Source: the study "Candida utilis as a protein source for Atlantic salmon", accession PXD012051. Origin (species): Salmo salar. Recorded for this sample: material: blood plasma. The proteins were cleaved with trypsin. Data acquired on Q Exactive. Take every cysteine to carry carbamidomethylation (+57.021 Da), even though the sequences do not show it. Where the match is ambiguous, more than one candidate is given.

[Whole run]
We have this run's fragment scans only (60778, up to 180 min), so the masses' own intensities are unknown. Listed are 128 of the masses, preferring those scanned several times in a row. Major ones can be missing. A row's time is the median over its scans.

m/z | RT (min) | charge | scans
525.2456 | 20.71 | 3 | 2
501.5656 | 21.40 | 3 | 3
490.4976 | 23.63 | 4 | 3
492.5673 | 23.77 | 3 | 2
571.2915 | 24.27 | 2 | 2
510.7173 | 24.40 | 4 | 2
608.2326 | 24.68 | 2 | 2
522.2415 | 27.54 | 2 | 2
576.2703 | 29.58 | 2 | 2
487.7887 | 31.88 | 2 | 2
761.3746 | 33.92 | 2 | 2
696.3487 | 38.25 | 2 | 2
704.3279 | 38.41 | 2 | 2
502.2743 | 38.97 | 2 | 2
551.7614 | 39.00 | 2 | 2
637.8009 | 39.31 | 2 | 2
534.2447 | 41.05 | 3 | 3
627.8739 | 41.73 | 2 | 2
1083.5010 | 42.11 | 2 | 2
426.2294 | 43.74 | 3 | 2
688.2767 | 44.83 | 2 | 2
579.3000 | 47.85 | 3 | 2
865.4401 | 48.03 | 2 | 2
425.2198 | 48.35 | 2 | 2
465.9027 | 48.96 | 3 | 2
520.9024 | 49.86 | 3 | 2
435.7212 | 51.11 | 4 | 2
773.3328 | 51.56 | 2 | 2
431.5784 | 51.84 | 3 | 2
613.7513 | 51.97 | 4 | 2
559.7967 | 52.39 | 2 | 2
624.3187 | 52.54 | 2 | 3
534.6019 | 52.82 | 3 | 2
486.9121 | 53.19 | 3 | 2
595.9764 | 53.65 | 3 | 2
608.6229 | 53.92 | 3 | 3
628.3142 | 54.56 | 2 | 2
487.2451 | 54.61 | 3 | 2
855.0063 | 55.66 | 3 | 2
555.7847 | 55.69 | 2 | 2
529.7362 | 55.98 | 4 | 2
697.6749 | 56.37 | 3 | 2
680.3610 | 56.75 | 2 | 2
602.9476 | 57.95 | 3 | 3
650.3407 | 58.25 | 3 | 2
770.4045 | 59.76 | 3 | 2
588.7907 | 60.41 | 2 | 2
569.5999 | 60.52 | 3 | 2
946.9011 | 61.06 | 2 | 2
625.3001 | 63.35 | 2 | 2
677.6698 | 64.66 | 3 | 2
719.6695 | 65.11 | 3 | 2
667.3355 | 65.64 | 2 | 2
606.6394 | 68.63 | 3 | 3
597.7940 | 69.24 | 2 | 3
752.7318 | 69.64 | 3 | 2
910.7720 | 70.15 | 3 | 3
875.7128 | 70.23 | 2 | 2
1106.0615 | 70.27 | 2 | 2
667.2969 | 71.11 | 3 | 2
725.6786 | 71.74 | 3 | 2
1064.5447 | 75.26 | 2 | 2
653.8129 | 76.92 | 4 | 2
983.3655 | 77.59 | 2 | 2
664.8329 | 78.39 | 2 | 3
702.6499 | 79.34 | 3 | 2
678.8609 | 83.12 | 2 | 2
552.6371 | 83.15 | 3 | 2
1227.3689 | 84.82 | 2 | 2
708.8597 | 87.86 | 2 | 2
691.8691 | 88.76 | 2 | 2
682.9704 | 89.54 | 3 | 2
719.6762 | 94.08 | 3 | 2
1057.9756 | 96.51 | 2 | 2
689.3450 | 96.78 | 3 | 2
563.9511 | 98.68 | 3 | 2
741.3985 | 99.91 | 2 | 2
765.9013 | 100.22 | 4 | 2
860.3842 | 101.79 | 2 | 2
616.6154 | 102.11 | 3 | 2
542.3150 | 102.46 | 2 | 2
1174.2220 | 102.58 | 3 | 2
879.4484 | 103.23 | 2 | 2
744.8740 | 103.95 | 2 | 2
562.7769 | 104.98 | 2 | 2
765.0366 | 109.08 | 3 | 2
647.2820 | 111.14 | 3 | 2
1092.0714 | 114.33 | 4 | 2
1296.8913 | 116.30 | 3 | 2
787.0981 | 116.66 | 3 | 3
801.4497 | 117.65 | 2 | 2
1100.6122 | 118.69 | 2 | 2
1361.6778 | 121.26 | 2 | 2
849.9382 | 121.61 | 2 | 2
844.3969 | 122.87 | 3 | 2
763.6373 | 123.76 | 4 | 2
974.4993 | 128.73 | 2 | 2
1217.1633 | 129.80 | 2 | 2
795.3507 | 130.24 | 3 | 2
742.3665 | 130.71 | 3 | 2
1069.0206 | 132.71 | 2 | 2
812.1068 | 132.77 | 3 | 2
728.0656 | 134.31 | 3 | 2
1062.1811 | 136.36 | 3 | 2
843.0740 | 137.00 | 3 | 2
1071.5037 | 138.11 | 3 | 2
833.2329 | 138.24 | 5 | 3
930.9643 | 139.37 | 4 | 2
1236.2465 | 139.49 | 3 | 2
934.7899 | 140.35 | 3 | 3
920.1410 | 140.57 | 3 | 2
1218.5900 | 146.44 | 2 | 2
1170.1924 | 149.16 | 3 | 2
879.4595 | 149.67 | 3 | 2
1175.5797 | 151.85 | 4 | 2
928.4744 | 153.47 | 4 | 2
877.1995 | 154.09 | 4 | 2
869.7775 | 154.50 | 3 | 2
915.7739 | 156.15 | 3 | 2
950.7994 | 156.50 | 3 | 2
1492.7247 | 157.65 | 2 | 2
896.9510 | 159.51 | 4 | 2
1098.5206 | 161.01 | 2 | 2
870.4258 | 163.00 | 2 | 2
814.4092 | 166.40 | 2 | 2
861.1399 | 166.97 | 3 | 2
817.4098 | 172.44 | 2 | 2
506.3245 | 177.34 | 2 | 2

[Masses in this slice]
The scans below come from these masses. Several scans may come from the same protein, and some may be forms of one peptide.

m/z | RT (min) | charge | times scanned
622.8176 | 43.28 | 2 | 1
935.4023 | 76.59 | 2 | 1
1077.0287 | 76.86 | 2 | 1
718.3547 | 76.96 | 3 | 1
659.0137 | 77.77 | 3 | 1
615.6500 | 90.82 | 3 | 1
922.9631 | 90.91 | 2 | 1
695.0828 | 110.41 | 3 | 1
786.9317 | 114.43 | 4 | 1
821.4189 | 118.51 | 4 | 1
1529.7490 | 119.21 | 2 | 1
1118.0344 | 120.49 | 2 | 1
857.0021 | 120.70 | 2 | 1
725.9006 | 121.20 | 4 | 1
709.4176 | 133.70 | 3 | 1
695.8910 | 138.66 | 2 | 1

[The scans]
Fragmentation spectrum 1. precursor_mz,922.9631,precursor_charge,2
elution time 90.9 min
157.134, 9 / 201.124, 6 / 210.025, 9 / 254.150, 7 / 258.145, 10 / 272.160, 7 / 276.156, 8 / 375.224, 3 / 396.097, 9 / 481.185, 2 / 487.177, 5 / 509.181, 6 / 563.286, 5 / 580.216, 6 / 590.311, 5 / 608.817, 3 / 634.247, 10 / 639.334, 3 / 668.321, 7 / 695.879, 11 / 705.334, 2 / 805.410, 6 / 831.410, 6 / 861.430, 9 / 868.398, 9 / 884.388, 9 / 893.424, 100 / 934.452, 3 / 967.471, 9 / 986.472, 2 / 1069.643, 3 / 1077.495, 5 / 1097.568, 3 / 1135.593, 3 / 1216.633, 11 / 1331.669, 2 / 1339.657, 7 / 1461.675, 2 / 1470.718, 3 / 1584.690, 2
Candidates:
#1 ALSLEDGPKELEGMVEK	0.90
From: Complement C5 isoform X1 (c5, A0A1S3PRG9)
Matched peaks:
m/z 276.156: y2
m/z 375.224: y3
m/z 563.286: y5
m/z 805.410: y7
m/z 934.452: y8
m/z 1216.633: y11
m/z 608.817: y11 2+
m/z 1331.669: y12
m/z 272.160: b3
m/z 1339.657: b13
m/z 1470.718: b14
m/z 258.145: y2-H2O
m/z 254.150: b3-H2O
m/z 668.321: b7-H2O
m/z 1135.593: b11-H2O
m/z 157.134: a2

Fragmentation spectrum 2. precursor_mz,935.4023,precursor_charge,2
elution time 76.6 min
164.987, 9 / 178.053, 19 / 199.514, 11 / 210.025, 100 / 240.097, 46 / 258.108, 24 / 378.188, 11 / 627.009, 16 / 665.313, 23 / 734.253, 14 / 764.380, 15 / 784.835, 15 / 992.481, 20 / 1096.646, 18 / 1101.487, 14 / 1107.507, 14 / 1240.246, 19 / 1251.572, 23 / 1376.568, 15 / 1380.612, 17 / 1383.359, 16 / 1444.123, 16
Candidates:
#1 EQMTESGDVEVCINMK	0.90
From: Complement C5 isoform X1 (c5, A0A1S3PRG9)
Matched peaks:
m/z 665.313: y5
m/z 764.380: y6
m/z 992.481: y8
m/z 1107.507: y9
m/z 1251.572: y11
m/z 1380.612: y12
m/z 258.108: b2
m/z 240.097: b2-H2O

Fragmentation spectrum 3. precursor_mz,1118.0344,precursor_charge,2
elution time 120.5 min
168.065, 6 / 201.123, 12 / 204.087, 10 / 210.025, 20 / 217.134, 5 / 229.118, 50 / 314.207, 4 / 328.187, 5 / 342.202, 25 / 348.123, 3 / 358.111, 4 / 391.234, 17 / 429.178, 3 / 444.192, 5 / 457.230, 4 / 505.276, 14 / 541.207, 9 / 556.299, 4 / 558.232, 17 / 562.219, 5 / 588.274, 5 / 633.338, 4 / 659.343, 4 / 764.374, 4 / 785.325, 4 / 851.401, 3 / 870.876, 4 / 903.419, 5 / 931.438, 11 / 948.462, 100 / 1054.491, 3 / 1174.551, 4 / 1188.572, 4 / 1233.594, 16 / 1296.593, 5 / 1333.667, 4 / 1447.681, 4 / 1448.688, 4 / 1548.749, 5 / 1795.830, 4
Candidates:
#1 VEIVDMTDVN[+0.9840]GIPSMQNPFK	0.95
From: Complement C5 isoform X1 (c5, A0A1S3PRG9)
Matched peaks:
m/z 391.234: y3
m/z 505.276: y4
m/z 633.338: y5
m/z 764.374: y6
m/z 851.401: y7
m/z 948.462: y8
m/z 1233.594: y11
m/z 1447.681: y13
m/z 1548.749: y14
m/z 229.118: b2
m/z 342.202: b3
m/z 556.299: b5
m/z 903.419: b8
m/z 931.438: y8-NH3
m/z 201.123: a2
m/z 314.207: a3
m/z 328.187: IVD internal
m/z 348.123: DMT internal
m/z 444.192: PSMQ internal
m/z 457.230: EIVD internal
m/z 558.232: PSMQN internal
m/z 1448.688: y13 13C

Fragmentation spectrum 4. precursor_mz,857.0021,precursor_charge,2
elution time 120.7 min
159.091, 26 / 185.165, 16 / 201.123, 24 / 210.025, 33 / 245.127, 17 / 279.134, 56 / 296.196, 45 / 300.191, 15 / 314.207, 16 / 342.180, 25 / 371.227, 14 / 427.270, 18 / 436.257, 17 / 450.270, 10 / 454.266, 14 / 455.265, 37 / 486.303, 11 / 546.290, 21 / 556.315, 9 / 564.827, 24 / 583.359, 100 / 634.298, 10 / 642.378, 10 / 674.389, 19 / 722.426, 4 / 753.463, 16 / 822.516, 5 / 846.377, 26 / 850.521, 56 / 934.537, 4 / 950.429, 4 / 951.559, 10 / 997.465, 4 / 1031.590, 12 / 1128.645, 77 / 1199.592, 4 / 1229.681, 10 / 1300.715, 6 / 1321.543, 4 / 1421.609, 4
Candidates:
#1 LSLVATPPFIKPGLPY	0.99
From: Complement C5 isoform X1 (c5, A0A1S3PRG9)
Matched peaks:
m/z 279.134: y2
m/z 546.290: y5
m/z 674.389: y6
m/z 934.537: y8
m/z 1031.590: y9
m/z 1128.645: y10
m/z 564.827: y10 2+
m/z 1229.681: y11
m/z 1300.715: y12
m/z 201.123: b2
m/z 314.207: b3
m/z 556.315: y10-NH3 2+
m/z 296.196: b3-H2O
m/z 300.191: SLV internal
m/z 342.180: PPF internal
m/z 371.227: SLVA internal
m/z 455.265: PPFI internal
m/z 486.303: PFIK internal
m/z 583.359: PPFIK internal

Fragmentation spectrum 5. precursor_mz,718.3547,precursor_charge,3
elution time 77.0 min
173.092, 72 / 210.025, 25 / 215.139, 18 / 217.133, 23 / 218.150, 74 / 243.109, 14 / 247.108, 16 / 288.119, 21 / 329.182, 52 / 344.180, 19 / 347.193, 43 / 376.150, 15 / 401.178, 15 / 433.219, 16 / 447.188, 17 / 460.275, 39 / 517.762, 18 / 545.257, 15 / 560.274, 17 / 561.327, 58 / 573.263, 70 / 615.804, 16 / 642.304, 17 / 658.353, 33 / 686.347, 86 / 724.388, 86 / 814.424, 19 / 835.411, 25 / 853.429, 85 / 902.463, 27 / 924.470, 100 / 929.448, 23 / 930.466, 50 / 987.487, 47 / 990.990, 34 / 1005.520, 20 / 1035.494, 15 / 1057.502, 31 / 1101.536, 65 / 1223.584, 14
Candidates:
#1 TADERLPFGNQAEYTLEAK	0.99
From: Complement C5 isoform X1 (c5, A0A1S3PRG9)
Matched peaks:
m/z 218.150: y2
m/z 347.193: y3
m/z 460.275: y4
m/z 561.327: y5
m/z 724.388: y6
m/z 853.429: y7
m/z 924.470: y8
m/z 1223.584: y11
m/z 990.990: y17 2+
m/z 173.092: b2
m/z 288.119: b3
m/z 573.263: b5
m/z 686.347: b6
m/z 930.466: b8
m/z 987.487: b9
m/z 1101.536: b10
m/z 329.182: y3-H2O
m/z 835.411: y7-H2O
m/z 1035.494: y9-NH3
m/z 517.762: y9-H2O 2+
m/z 642.304: b12-NH3 2+
m/z 658.353: a6
m/z 215.139: TL internal
m/z 243.109: NQ internal
m/z 344.180: TLE internal
m/z 401.178: DER internal

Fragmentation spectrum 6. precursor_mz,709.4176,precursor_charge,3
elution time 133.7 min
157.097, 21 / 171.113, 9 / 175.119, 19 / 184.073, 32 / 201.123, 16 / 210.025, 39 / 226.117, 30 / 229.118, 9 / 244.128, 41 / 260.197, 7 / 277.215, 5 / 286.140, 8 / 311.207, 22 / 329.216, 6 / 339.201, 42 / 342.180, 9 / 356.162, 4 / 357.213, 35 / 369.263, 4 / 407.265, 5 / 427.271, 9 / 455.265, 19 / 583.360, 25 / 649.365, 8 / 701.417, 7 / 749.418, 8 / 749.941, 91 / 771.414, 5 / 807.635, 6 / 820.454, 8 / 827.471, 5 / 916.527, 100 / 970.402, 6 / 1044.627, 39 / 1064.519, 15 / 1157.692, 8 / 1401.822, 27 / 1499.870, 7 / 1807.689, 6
Candidates:
#1 [+43.0058]-LSLVATPPFIKPGLPYTIR	0.90
From: Complement C5 isoform X1 (c5, A0A1S3PRG9)
Matched peaks:
m/z 175.119: y1
m/z 649.365: y5
m/z 916.527: y8
m/z 1044.627: y9
m/z 1157.692: y10
m/z 1401.822: y12
m/z 701.417: y12 2+
m/z 749.941: y13 2+
m/z 157.097: b1
m/z 244.128: b2
m/z 357.213: b3
m/z 827.471: y15-NH3 2+
m/z 226.117: b2-H2O
m/z 339.201: b3-H2O
m/z 329.216: a3
m/z 171.113: VA internal
m/z 201.123: SL internal
m/z 342.180: PPF internal
m/z 455.265: PPFI internal
m/z 583.360: PPFIK internal

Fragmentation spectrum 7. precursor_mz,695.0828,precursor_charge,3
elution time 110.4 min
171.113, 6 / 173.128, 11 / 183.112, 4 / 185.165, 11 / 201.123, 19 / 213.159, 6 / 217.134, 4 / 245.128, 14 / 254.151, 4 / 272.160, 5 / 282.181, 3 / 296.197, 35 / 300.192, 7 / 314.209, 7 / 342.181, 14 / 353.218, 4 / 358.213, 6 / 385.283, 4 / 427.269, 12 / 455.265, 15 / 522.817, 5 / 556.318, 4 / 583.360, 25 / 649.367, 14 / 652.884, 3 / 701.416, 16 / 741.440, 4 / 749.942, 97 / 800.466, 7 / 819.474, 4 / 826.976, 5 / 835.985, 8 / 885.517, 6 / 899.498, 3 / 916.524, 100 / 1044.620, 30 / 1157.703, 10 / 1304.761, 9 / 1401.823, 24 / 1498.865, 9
Compared with scan 6, this peptide measures about 43.00 Da lighter. The peaks in common include that scan's y5, y8, y9, y10, y12, y12 2+ and y13 2+. Shifted by that mass: that scan's b2 to 201.123, b3 to 314.209.
Candidates:
#1 LSLVATPPFIKPGLPYTIR	0.99
From: Complement C5 isoform X1 (c5, A0A1S3PRG9)
Matched peaks:
m/z 649.367: y5
m/z 819.474: y7
m/z 916.524: y8
m/z 1044.620: y9
m/z 522.817: y9 2+
m/z 1157.703: y10
m/z 1304.761: y11
m/z 652.884: y11 2+
m/z 1401.823: y12
m/z 701.416: y12 2+
m/z 1498.865: y13
m/z 749.942: y13 2+
m/z 800.466: y14 2+
m/z 835.985: y15 2+
m/z 885.517: y16 2+
m/z 201.123: b2
m/z 314.209: b3
m/z 899.498: y8-NH3
m/z 826.976: y15-H2O 2+
m/z 183.112: b2-H2O
m/z 296.197: b3-H2O
m/z 173.128: a2
m/z 171.113: VA internal
m/z 185.165: LV-CO internal
m/z 213.159: LV internal
m/z 217.134: PF-CO internal
m/z 245.128: PF internal
m/z 254.151: VAT-H2O internal
m/z 272.160: VAT internal
m/z 282.181: SLV-H2O internal
m/z 300.192: SLV internal
m/z 342.181: PPF internal
m/z 358.213: PFI internal
m/z 455.265: PPFI internal
m/z 583.360: PPFIK internal

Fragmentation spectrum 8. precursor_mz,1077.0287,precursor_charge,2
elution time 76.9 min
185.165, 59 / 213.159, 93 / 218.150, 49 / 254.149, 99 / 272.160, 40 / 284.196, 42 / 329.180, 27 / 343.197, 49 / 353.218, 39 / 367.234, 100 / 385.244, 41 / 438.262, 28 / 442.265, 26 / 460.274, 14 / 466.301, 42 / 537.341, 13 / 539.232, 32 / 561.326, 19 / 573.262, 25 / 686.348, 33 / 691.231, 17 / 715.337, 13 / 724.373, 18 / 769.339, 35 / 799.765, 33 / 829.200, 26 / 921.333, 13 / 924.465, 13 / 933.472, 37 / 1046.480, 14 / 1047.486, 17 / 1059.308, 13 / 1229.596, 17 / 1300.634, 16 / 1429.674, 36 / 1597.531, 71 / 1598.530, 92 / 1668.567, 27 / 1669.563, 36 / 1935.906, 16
Same neutral mass as scan 5, at another charge and at about the same time. The peaks in common include that scan's b5, b6, y2, y4, y5 and y8.
Candidates:
#1 TADERLPFGNQAEYTLEAK	0.99
From: Complement C5 isoform X1 (c5, A0A1S3PRG9)
Matched peaks:
m/z 218.150: y2
m/z 460.274: y4
m/z 561.326: y5
m/z 924.465: y8
m/z 933.472: y16 2+
m/z 573.262: b5
m/z 686.348: b6
m/z 1229.596: b11
m/z 1300.634: b12
m/z 1429.674: b13
m/z 715.337: b13 2+
m/z 1935.906: b17
m/z 329.180: y3-H2O
m/z 442.265: y4-H2O

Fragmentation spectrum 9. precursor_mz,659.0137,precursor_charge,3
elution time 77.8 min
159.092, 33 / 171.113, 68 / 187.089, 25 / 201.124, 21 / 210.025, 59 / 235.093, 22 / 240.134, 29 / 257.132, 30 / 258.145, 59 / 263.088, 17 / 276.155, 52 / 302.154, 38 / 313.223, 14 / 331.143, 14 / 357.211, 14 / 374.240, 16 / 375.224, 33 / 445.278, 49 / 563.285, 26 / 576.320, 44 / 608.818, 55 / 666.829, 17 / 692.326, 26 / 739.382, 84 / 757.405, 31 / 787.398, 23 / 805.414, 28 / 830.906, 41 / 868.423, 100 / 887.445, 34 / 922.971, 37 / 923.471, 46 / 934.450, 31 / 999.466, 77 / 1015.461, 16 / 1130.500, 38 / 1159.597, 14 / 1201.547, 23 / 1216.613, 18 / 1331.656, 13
Candidates:
#1 KALSLEDGPKELEGMVEK as its M+2 isotope	0.99
From: Complement C5 isoform X1 (c5, A0A1S3PRG9)
Matched peaks:
m/z 276.155: y2
m/z 375.224: y3
m/z 563.285: y5
m/z 692.326: y6
m/z 805.414: y7
m/z 934.450: y8
m/z 1159.597: y10
m/z 1216.613: y11
m/z 608.818: y11 2+
m/z 1331.656: y12
m/z 787.398: y14 2+
m/z 830.906: y15 2+
m/z 887.445: y16 2+
m/z 922.971: y17 2+
m/z 313.223: b3
m/z 757.405: b7
m/z 258.145: y2-H2O
m/z 357.211: y3-H2O
m/z 923.471: y17 2+ 13C

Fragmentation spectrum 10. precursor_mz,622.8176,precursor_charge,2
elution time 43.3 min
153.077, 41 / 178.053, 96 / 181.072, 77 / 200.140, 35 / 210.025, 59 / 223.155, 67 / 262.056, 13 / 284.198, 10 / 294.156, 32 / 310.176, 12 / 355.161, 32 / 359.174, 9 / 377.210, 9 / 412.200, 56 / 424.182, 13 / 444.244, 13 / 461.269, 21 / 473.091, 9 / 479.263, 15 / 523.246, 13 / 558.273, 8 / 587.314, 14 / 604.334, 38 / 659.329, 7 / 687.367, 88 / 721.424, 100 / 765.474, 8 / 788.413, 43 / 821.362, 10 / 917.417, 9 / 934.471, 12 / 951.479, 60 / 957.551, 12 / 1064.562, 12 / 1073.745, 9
Candidates:
#1 [+43.0058]-HIYTPEQSVK	0.90
From: Complement C5 isoform X1 (c5, A0A1S3PRG9)
Matched peaks:
m/z 461.269: y4
m/z 687.367: y6
m/z 788.413: y7
m/z 951.479: y8
m/z 1064.562: y9
m/z 181.072: b1
m/z 294.156: b2
m/z 444.244: y4-NH3
m/z 153.077: a1
m/z 355.161: PEQ internal

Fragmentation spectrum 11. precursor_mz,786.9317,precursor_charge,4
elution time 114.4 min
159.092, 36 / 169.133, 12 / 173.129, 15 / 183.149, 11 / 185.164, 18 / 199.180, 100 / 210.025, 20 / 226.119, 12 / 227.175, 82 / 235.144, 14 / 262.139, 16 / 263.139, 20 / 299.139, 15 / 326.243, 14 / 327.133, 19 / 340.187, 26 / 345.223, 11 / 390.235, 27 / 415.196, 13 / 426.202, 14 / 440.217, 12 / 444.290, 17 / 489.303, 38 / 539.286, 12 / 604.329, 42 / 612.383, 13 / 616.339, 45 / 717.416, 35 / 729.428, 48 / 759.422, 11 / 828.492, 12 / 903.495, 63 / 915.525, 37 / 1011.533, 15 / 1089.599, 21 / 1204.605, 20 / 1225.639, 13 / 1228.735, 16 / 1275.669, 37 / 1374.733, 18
Candidates:
#1 LLVYYILHGEKTPELVADSVWIDVKDK as its M+1 isotope	0.90
From: Complement C5 isoform X1 (c5, A0A1S3PRG9)
Matched peaks:
m/z 262.139: y2
m/z 390.235: y3
m/z 604.329: y5
m/z 717.416: y6
m/z 903.495: y7
m/z 1089.599: y9
m/z 1204.605: y10
m/z 1275.669: y11
m/z 1374.733: y12
m/z 227.175: b2
m/z 326.243: b3
m/z 489.303: b4
m/z 199.180: a2
m/z 235.144: VY-CO internal
m/z 263.139: VY internal
m/z 299.139: YY-CO internal
m/z 327.133: YY internal
m/z 340.187: PEL internal
m/z 415.196: WID internal
m/z 426.202: VYY internal
m/z 440.217: YYI internal
m/z 539.286: LVYY internal
m/z 159.092: W immonium

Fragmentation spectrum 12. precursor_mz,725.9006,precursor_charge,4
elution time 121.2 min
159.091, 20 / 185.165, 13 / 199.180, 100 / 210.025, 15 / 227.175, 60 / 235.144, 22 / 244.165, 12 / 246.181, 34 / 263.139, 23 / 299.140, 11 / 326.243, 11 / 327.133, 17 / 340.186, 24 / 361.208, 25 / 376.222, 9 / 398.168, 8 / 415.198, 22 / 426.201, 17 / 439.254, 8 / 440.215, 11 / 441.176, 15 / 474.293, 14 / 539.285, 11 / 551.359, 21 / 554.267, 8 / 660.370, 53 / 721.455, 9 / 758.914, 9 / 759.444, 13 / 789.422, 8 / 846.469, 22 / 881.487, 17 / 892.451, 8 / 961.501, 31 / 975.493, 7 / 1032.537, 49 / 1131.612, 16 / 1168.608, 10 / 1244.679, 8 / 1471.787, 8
Candidates:
#1 LLVYYILHGEKTPELVADSVWIDVK	0.99
From: Complement C5 isoform X1 (c5, A0A1S3PRG9)
Matched peaks:
m/z 246.181: y2
m/z 361.208: y3
m/z 474.293: y4
m/z 660.370: y5
m/z 759.444: y6
m/z 846.469: y7
m/z 961.501: y8
m/z 1032.537: y9
m/z 1131.612: y10
m/z 1244.679: y11
m/z 227.175: b2
m/z 326.243: b3
m/z 199.180: a2
m/z 235.144: VY-CO internal
m/z 263.139: VY internal
m/z 299.140: YY-CO internal
m/z 327.133: YY internal
m/z 340.186: PEL internal
m/z 376.222: LVY internal
m/z 415.198: WID internal
m/z 426.201: VYY internal
m/z 439.254: PELV internal
m/z 440.215: YYI internal
m/z 539.285: LVYY internal
m/z 159.091: W immonium

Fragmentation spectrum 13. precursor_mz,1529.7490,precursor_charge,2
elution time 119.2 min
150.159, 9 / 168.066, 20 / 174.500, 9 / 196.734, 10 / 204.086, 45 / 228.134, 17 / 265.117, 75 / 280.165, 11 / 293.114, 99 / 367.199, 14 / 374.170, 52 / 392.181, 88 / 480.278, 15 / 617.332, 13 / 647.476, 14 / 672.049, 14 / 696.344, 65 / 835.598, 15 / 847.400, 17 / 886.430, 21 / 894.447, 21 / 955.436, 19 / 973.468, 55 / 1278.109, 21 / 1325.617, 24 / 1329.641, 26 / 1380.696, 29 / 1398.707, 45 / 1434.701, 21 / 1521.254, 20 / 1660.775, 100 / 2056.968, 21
Candidates:
#1 EYVLPSLSIHMQPEANYISSGTFEAFK	0.90
From: Complement C5 isoform X1 (c5, A0A1S3PRG9)
Matched peaks:
m/z 886.430: y8
m/z 973.468: y9
m/z 1434.701: y13
m/z 1660.775: y15
m/z 2056.968: y18
m/z 293.114: b2
m/z 392.181: b3
m/z 1398.707: b12
m/z 955.436: y9-H2O
m/z 374.170: b3-H2O
m/z 1380.696: b12-H2O
m/z 265.117: a2
m/z 1521.254: precursor-NH3 2+

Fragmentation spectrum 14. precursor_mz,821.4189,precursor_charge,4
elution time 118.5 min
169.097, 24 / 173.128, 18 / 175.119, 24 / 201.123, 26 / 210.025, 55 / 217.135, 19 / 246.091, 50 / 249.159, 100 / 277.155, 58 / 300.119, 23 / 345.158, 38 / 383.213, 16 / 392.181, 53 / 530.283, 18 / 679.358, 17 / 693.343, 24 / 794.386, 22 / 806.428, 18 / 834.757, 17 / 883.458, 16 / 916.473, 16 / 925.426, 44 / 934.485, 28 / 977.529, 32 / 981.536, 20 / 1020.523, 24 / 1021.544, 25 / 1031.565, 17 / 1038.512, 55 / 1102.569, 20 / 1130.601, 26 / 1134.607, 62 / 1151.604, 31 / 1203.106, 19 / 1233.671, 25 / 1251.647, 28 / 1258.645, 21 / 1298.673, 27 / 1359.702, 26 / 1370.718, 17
Candidates:
#1 YLYIDLPSDYSGLQVGQHVSIQIYFHAR	0.90
From: Complement C5 isoform X1 (c5, A0A1S3PRG9)
Matched peaks:
m/z 175.119: y1
m/z 383.213: y3
m/z 530.283: y4
m/z 693.343: y5
m/z 806.428: y6
m/z 934.485: y7
m/z 1134.607: y9
m/z 1233.671: y10
m/z 1370.718: y11
m/z 1020.523: y18 2+
m/z 1203.106: y21 2+
m/z 1251.647: y22 2+
m/z 834.757: y22 3+
m/z 277.155: b2
m/z 883.458: y15-NH3 2+
m/z 249.159: a2
m/z 173.128: SI-CO internal
m/z 201.123: SI internal
m/z 300.119: PSD internal
m/z 392.181: YID internal

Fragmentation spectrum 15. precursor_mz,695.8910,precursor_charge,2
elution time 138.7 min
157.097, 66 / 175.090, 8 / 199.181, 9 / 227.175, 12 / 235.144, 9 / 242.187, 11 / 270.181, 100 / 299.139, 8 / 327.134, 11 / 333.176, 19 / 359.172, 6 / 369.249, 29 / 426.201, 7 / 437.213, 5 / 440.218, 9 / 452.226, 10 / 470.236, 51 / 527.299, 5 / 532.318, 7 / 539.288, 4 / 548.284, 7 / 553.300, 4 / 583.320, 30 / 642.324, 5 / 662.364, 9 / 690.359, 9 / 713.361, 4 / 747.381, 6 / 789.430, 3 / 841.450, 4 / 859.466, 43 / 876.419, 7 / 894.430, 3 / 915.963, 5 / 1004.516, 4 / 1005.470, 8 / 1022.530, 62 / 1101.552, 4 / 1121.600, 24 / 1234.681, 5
Candidates:
#1 [+43.0058]-LLVYYILHGEK	0.90
From: Complement C5 isoform X1 (c5, A0A1S3PRG9)
Matched peaks:
m/z 333.176: y3
m/z 470.236: y4
m/z 583.320: y5
m/z 859.466: y7
m/z 1022.530: y8
m/z 1121.600: y9
m/z 1234.681: y10
m/z 157.097: b1
m/z 270.181: b2
m/z 369.249: b3
m/z 532.318: b4
m/z 452.226: y4-H2O
m/z 841.450: y7-H2O
m/z 1004.516: y8-H2O
m/z 242.187: a2
m/z 199.181: IL-CO internal
m/z 227.175: IL internal
m/z 299.139: YY-CO internal
m/z 327.134: YY internal
m/z 426.201: VYY internal
m/z 437.213: LHGE internal
m/z 440.218: YYI internal
m/z 527.299: YILH internal
m/z 539.288: LVYY internal
m/z 553.300: YYIL internal

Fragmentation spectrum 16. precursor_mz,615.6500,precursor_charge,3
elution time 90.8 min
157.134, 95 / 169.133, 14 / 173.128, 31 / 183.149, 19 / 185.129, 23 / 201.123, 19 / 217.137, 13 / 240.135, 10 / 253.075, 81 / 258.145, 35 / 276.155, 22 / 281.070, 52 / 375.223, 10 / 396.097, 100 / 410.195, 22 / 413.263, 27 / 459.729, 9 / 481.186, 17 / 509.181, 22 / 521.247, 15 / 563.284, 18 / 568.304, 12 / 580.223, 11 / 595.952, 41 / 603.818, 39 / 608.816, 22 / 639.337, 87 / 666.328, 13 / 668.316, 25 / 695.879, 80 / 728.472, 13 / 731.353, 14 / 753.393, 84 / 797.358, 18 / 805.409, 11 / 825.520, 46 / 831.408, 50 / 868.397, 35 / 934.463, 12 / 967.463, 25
The same neutral mass as scan 1, at another charge and at about the same time. Shared peaks include scan 1's y2, y3, y5, y7, y8 and y11 2+.
Candidates:
#1 ALSLEDGPKELEGMVEK	0.99
From: Complement C5 isoform X1 (c5, A0A1S3PRG9)
Matched peaks:
m/z 276.155: y2
m/z 375.223: y3
m/z 563.284: y5
m/z 805.409: y7
m/z 934.463: y8
m/z 608.816: y11 2+
m/z 666.328: y12 2+
m/z 185.129: b2
m/z 258.145: y2-H2O
m/z 668.316: b7-H2O
m/z 568.304: b11-H2O 2+
m/z 157.134: a2

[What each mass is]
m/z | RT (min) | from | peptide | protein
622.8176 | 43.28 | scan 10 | [+43.0058]-HIYTPEQSVK | Complement C5 isoform X1 (A0A1S3PRG9)
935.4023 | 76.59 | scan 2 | EQMTESGDVEVCINMK | Complement C5 isoform X1 (A0A1S3PRG9)
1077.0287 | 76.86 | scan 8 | TADERLPFGNQAEYTLEAK | Complement C5 isoform X1 (A0A1S3PRG9)
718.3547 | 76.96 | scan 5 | TADERLPFGNQAEYTLEAK | Complement C5 isoform X1 (A0A1S3PRG9)
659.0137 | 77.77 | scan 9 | KALSLEDGPKELEGMVEK as its M+2 isotope | Complement C5 isoform X1 (A0A1S3PRG9)
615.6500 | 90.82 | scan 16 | ALSLEDGPKELEGMVEK | Complement C5 isoform X1 (A0A1S3PRG9)
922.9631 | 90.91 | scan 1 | ALSLEDGPKELEGMVEK | Complement C5 isoform X1 (A0A1S3PRG9)
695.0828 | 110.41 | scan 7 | LSLVATPPFIKPGLPYTIR | Complement C5 isoform X1 (A0A1S3PRG9)
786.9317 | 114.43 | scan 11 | LLVYYILHGEKTPELVADSVWIDVKDK as its M+1 isotope | Complement C5 isoform X1 (A0A1S3PRG9)
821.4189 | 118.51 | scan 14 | YLYIDLPSDYSGLQVGQHVSIQIYFHAR | Complement C5 isoform X1 (A0A1S3PRG9)
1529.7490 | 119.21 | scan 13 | EYVLPSLSIHMQPEANYISSGTFEAFK | Complement C5 isoform X1 (A0A1S3PRG9)
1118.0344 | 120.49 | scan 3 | VEIVDMTDVN[+0.9840]GIPSMQNPFK | Complement C5 isoform X1 (A0A1S3PRG9)
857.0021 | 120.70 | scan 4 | LSLVATPPFIKPGLPY | Complement C5 isoform X1 (A0A1S3PRG9)
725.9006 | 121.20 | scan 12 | LLVYYILHGEKTPELVADSVWIDVK | Complement C5 isoform X1 (A0A1S3PRG9)
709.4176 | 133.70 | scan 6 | [+43.0058]-LSLVATPPFIKPGLPYTIR | Complement C5 isoform X1 (A0A1S3PRG9)
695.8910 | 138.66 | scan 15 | [+43.0058]-LLVYYILHGEK | Complement C5 isoform X1 (A0A1S3PRG9)

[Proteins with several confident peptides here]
- Scans 1, 2, 3, 4, 5, 6, 7, 8, 9, 10, 11, 12, 13, 14, 15 and 16: 13 peptides of Complement C5 isoform X1 (c5, A0A1S3PRG9). These scans cover residues 132-141, 170-189, 221-247, 286-319, 352-370, 441-459, 468-495 and 544-570 of its 1692 residues.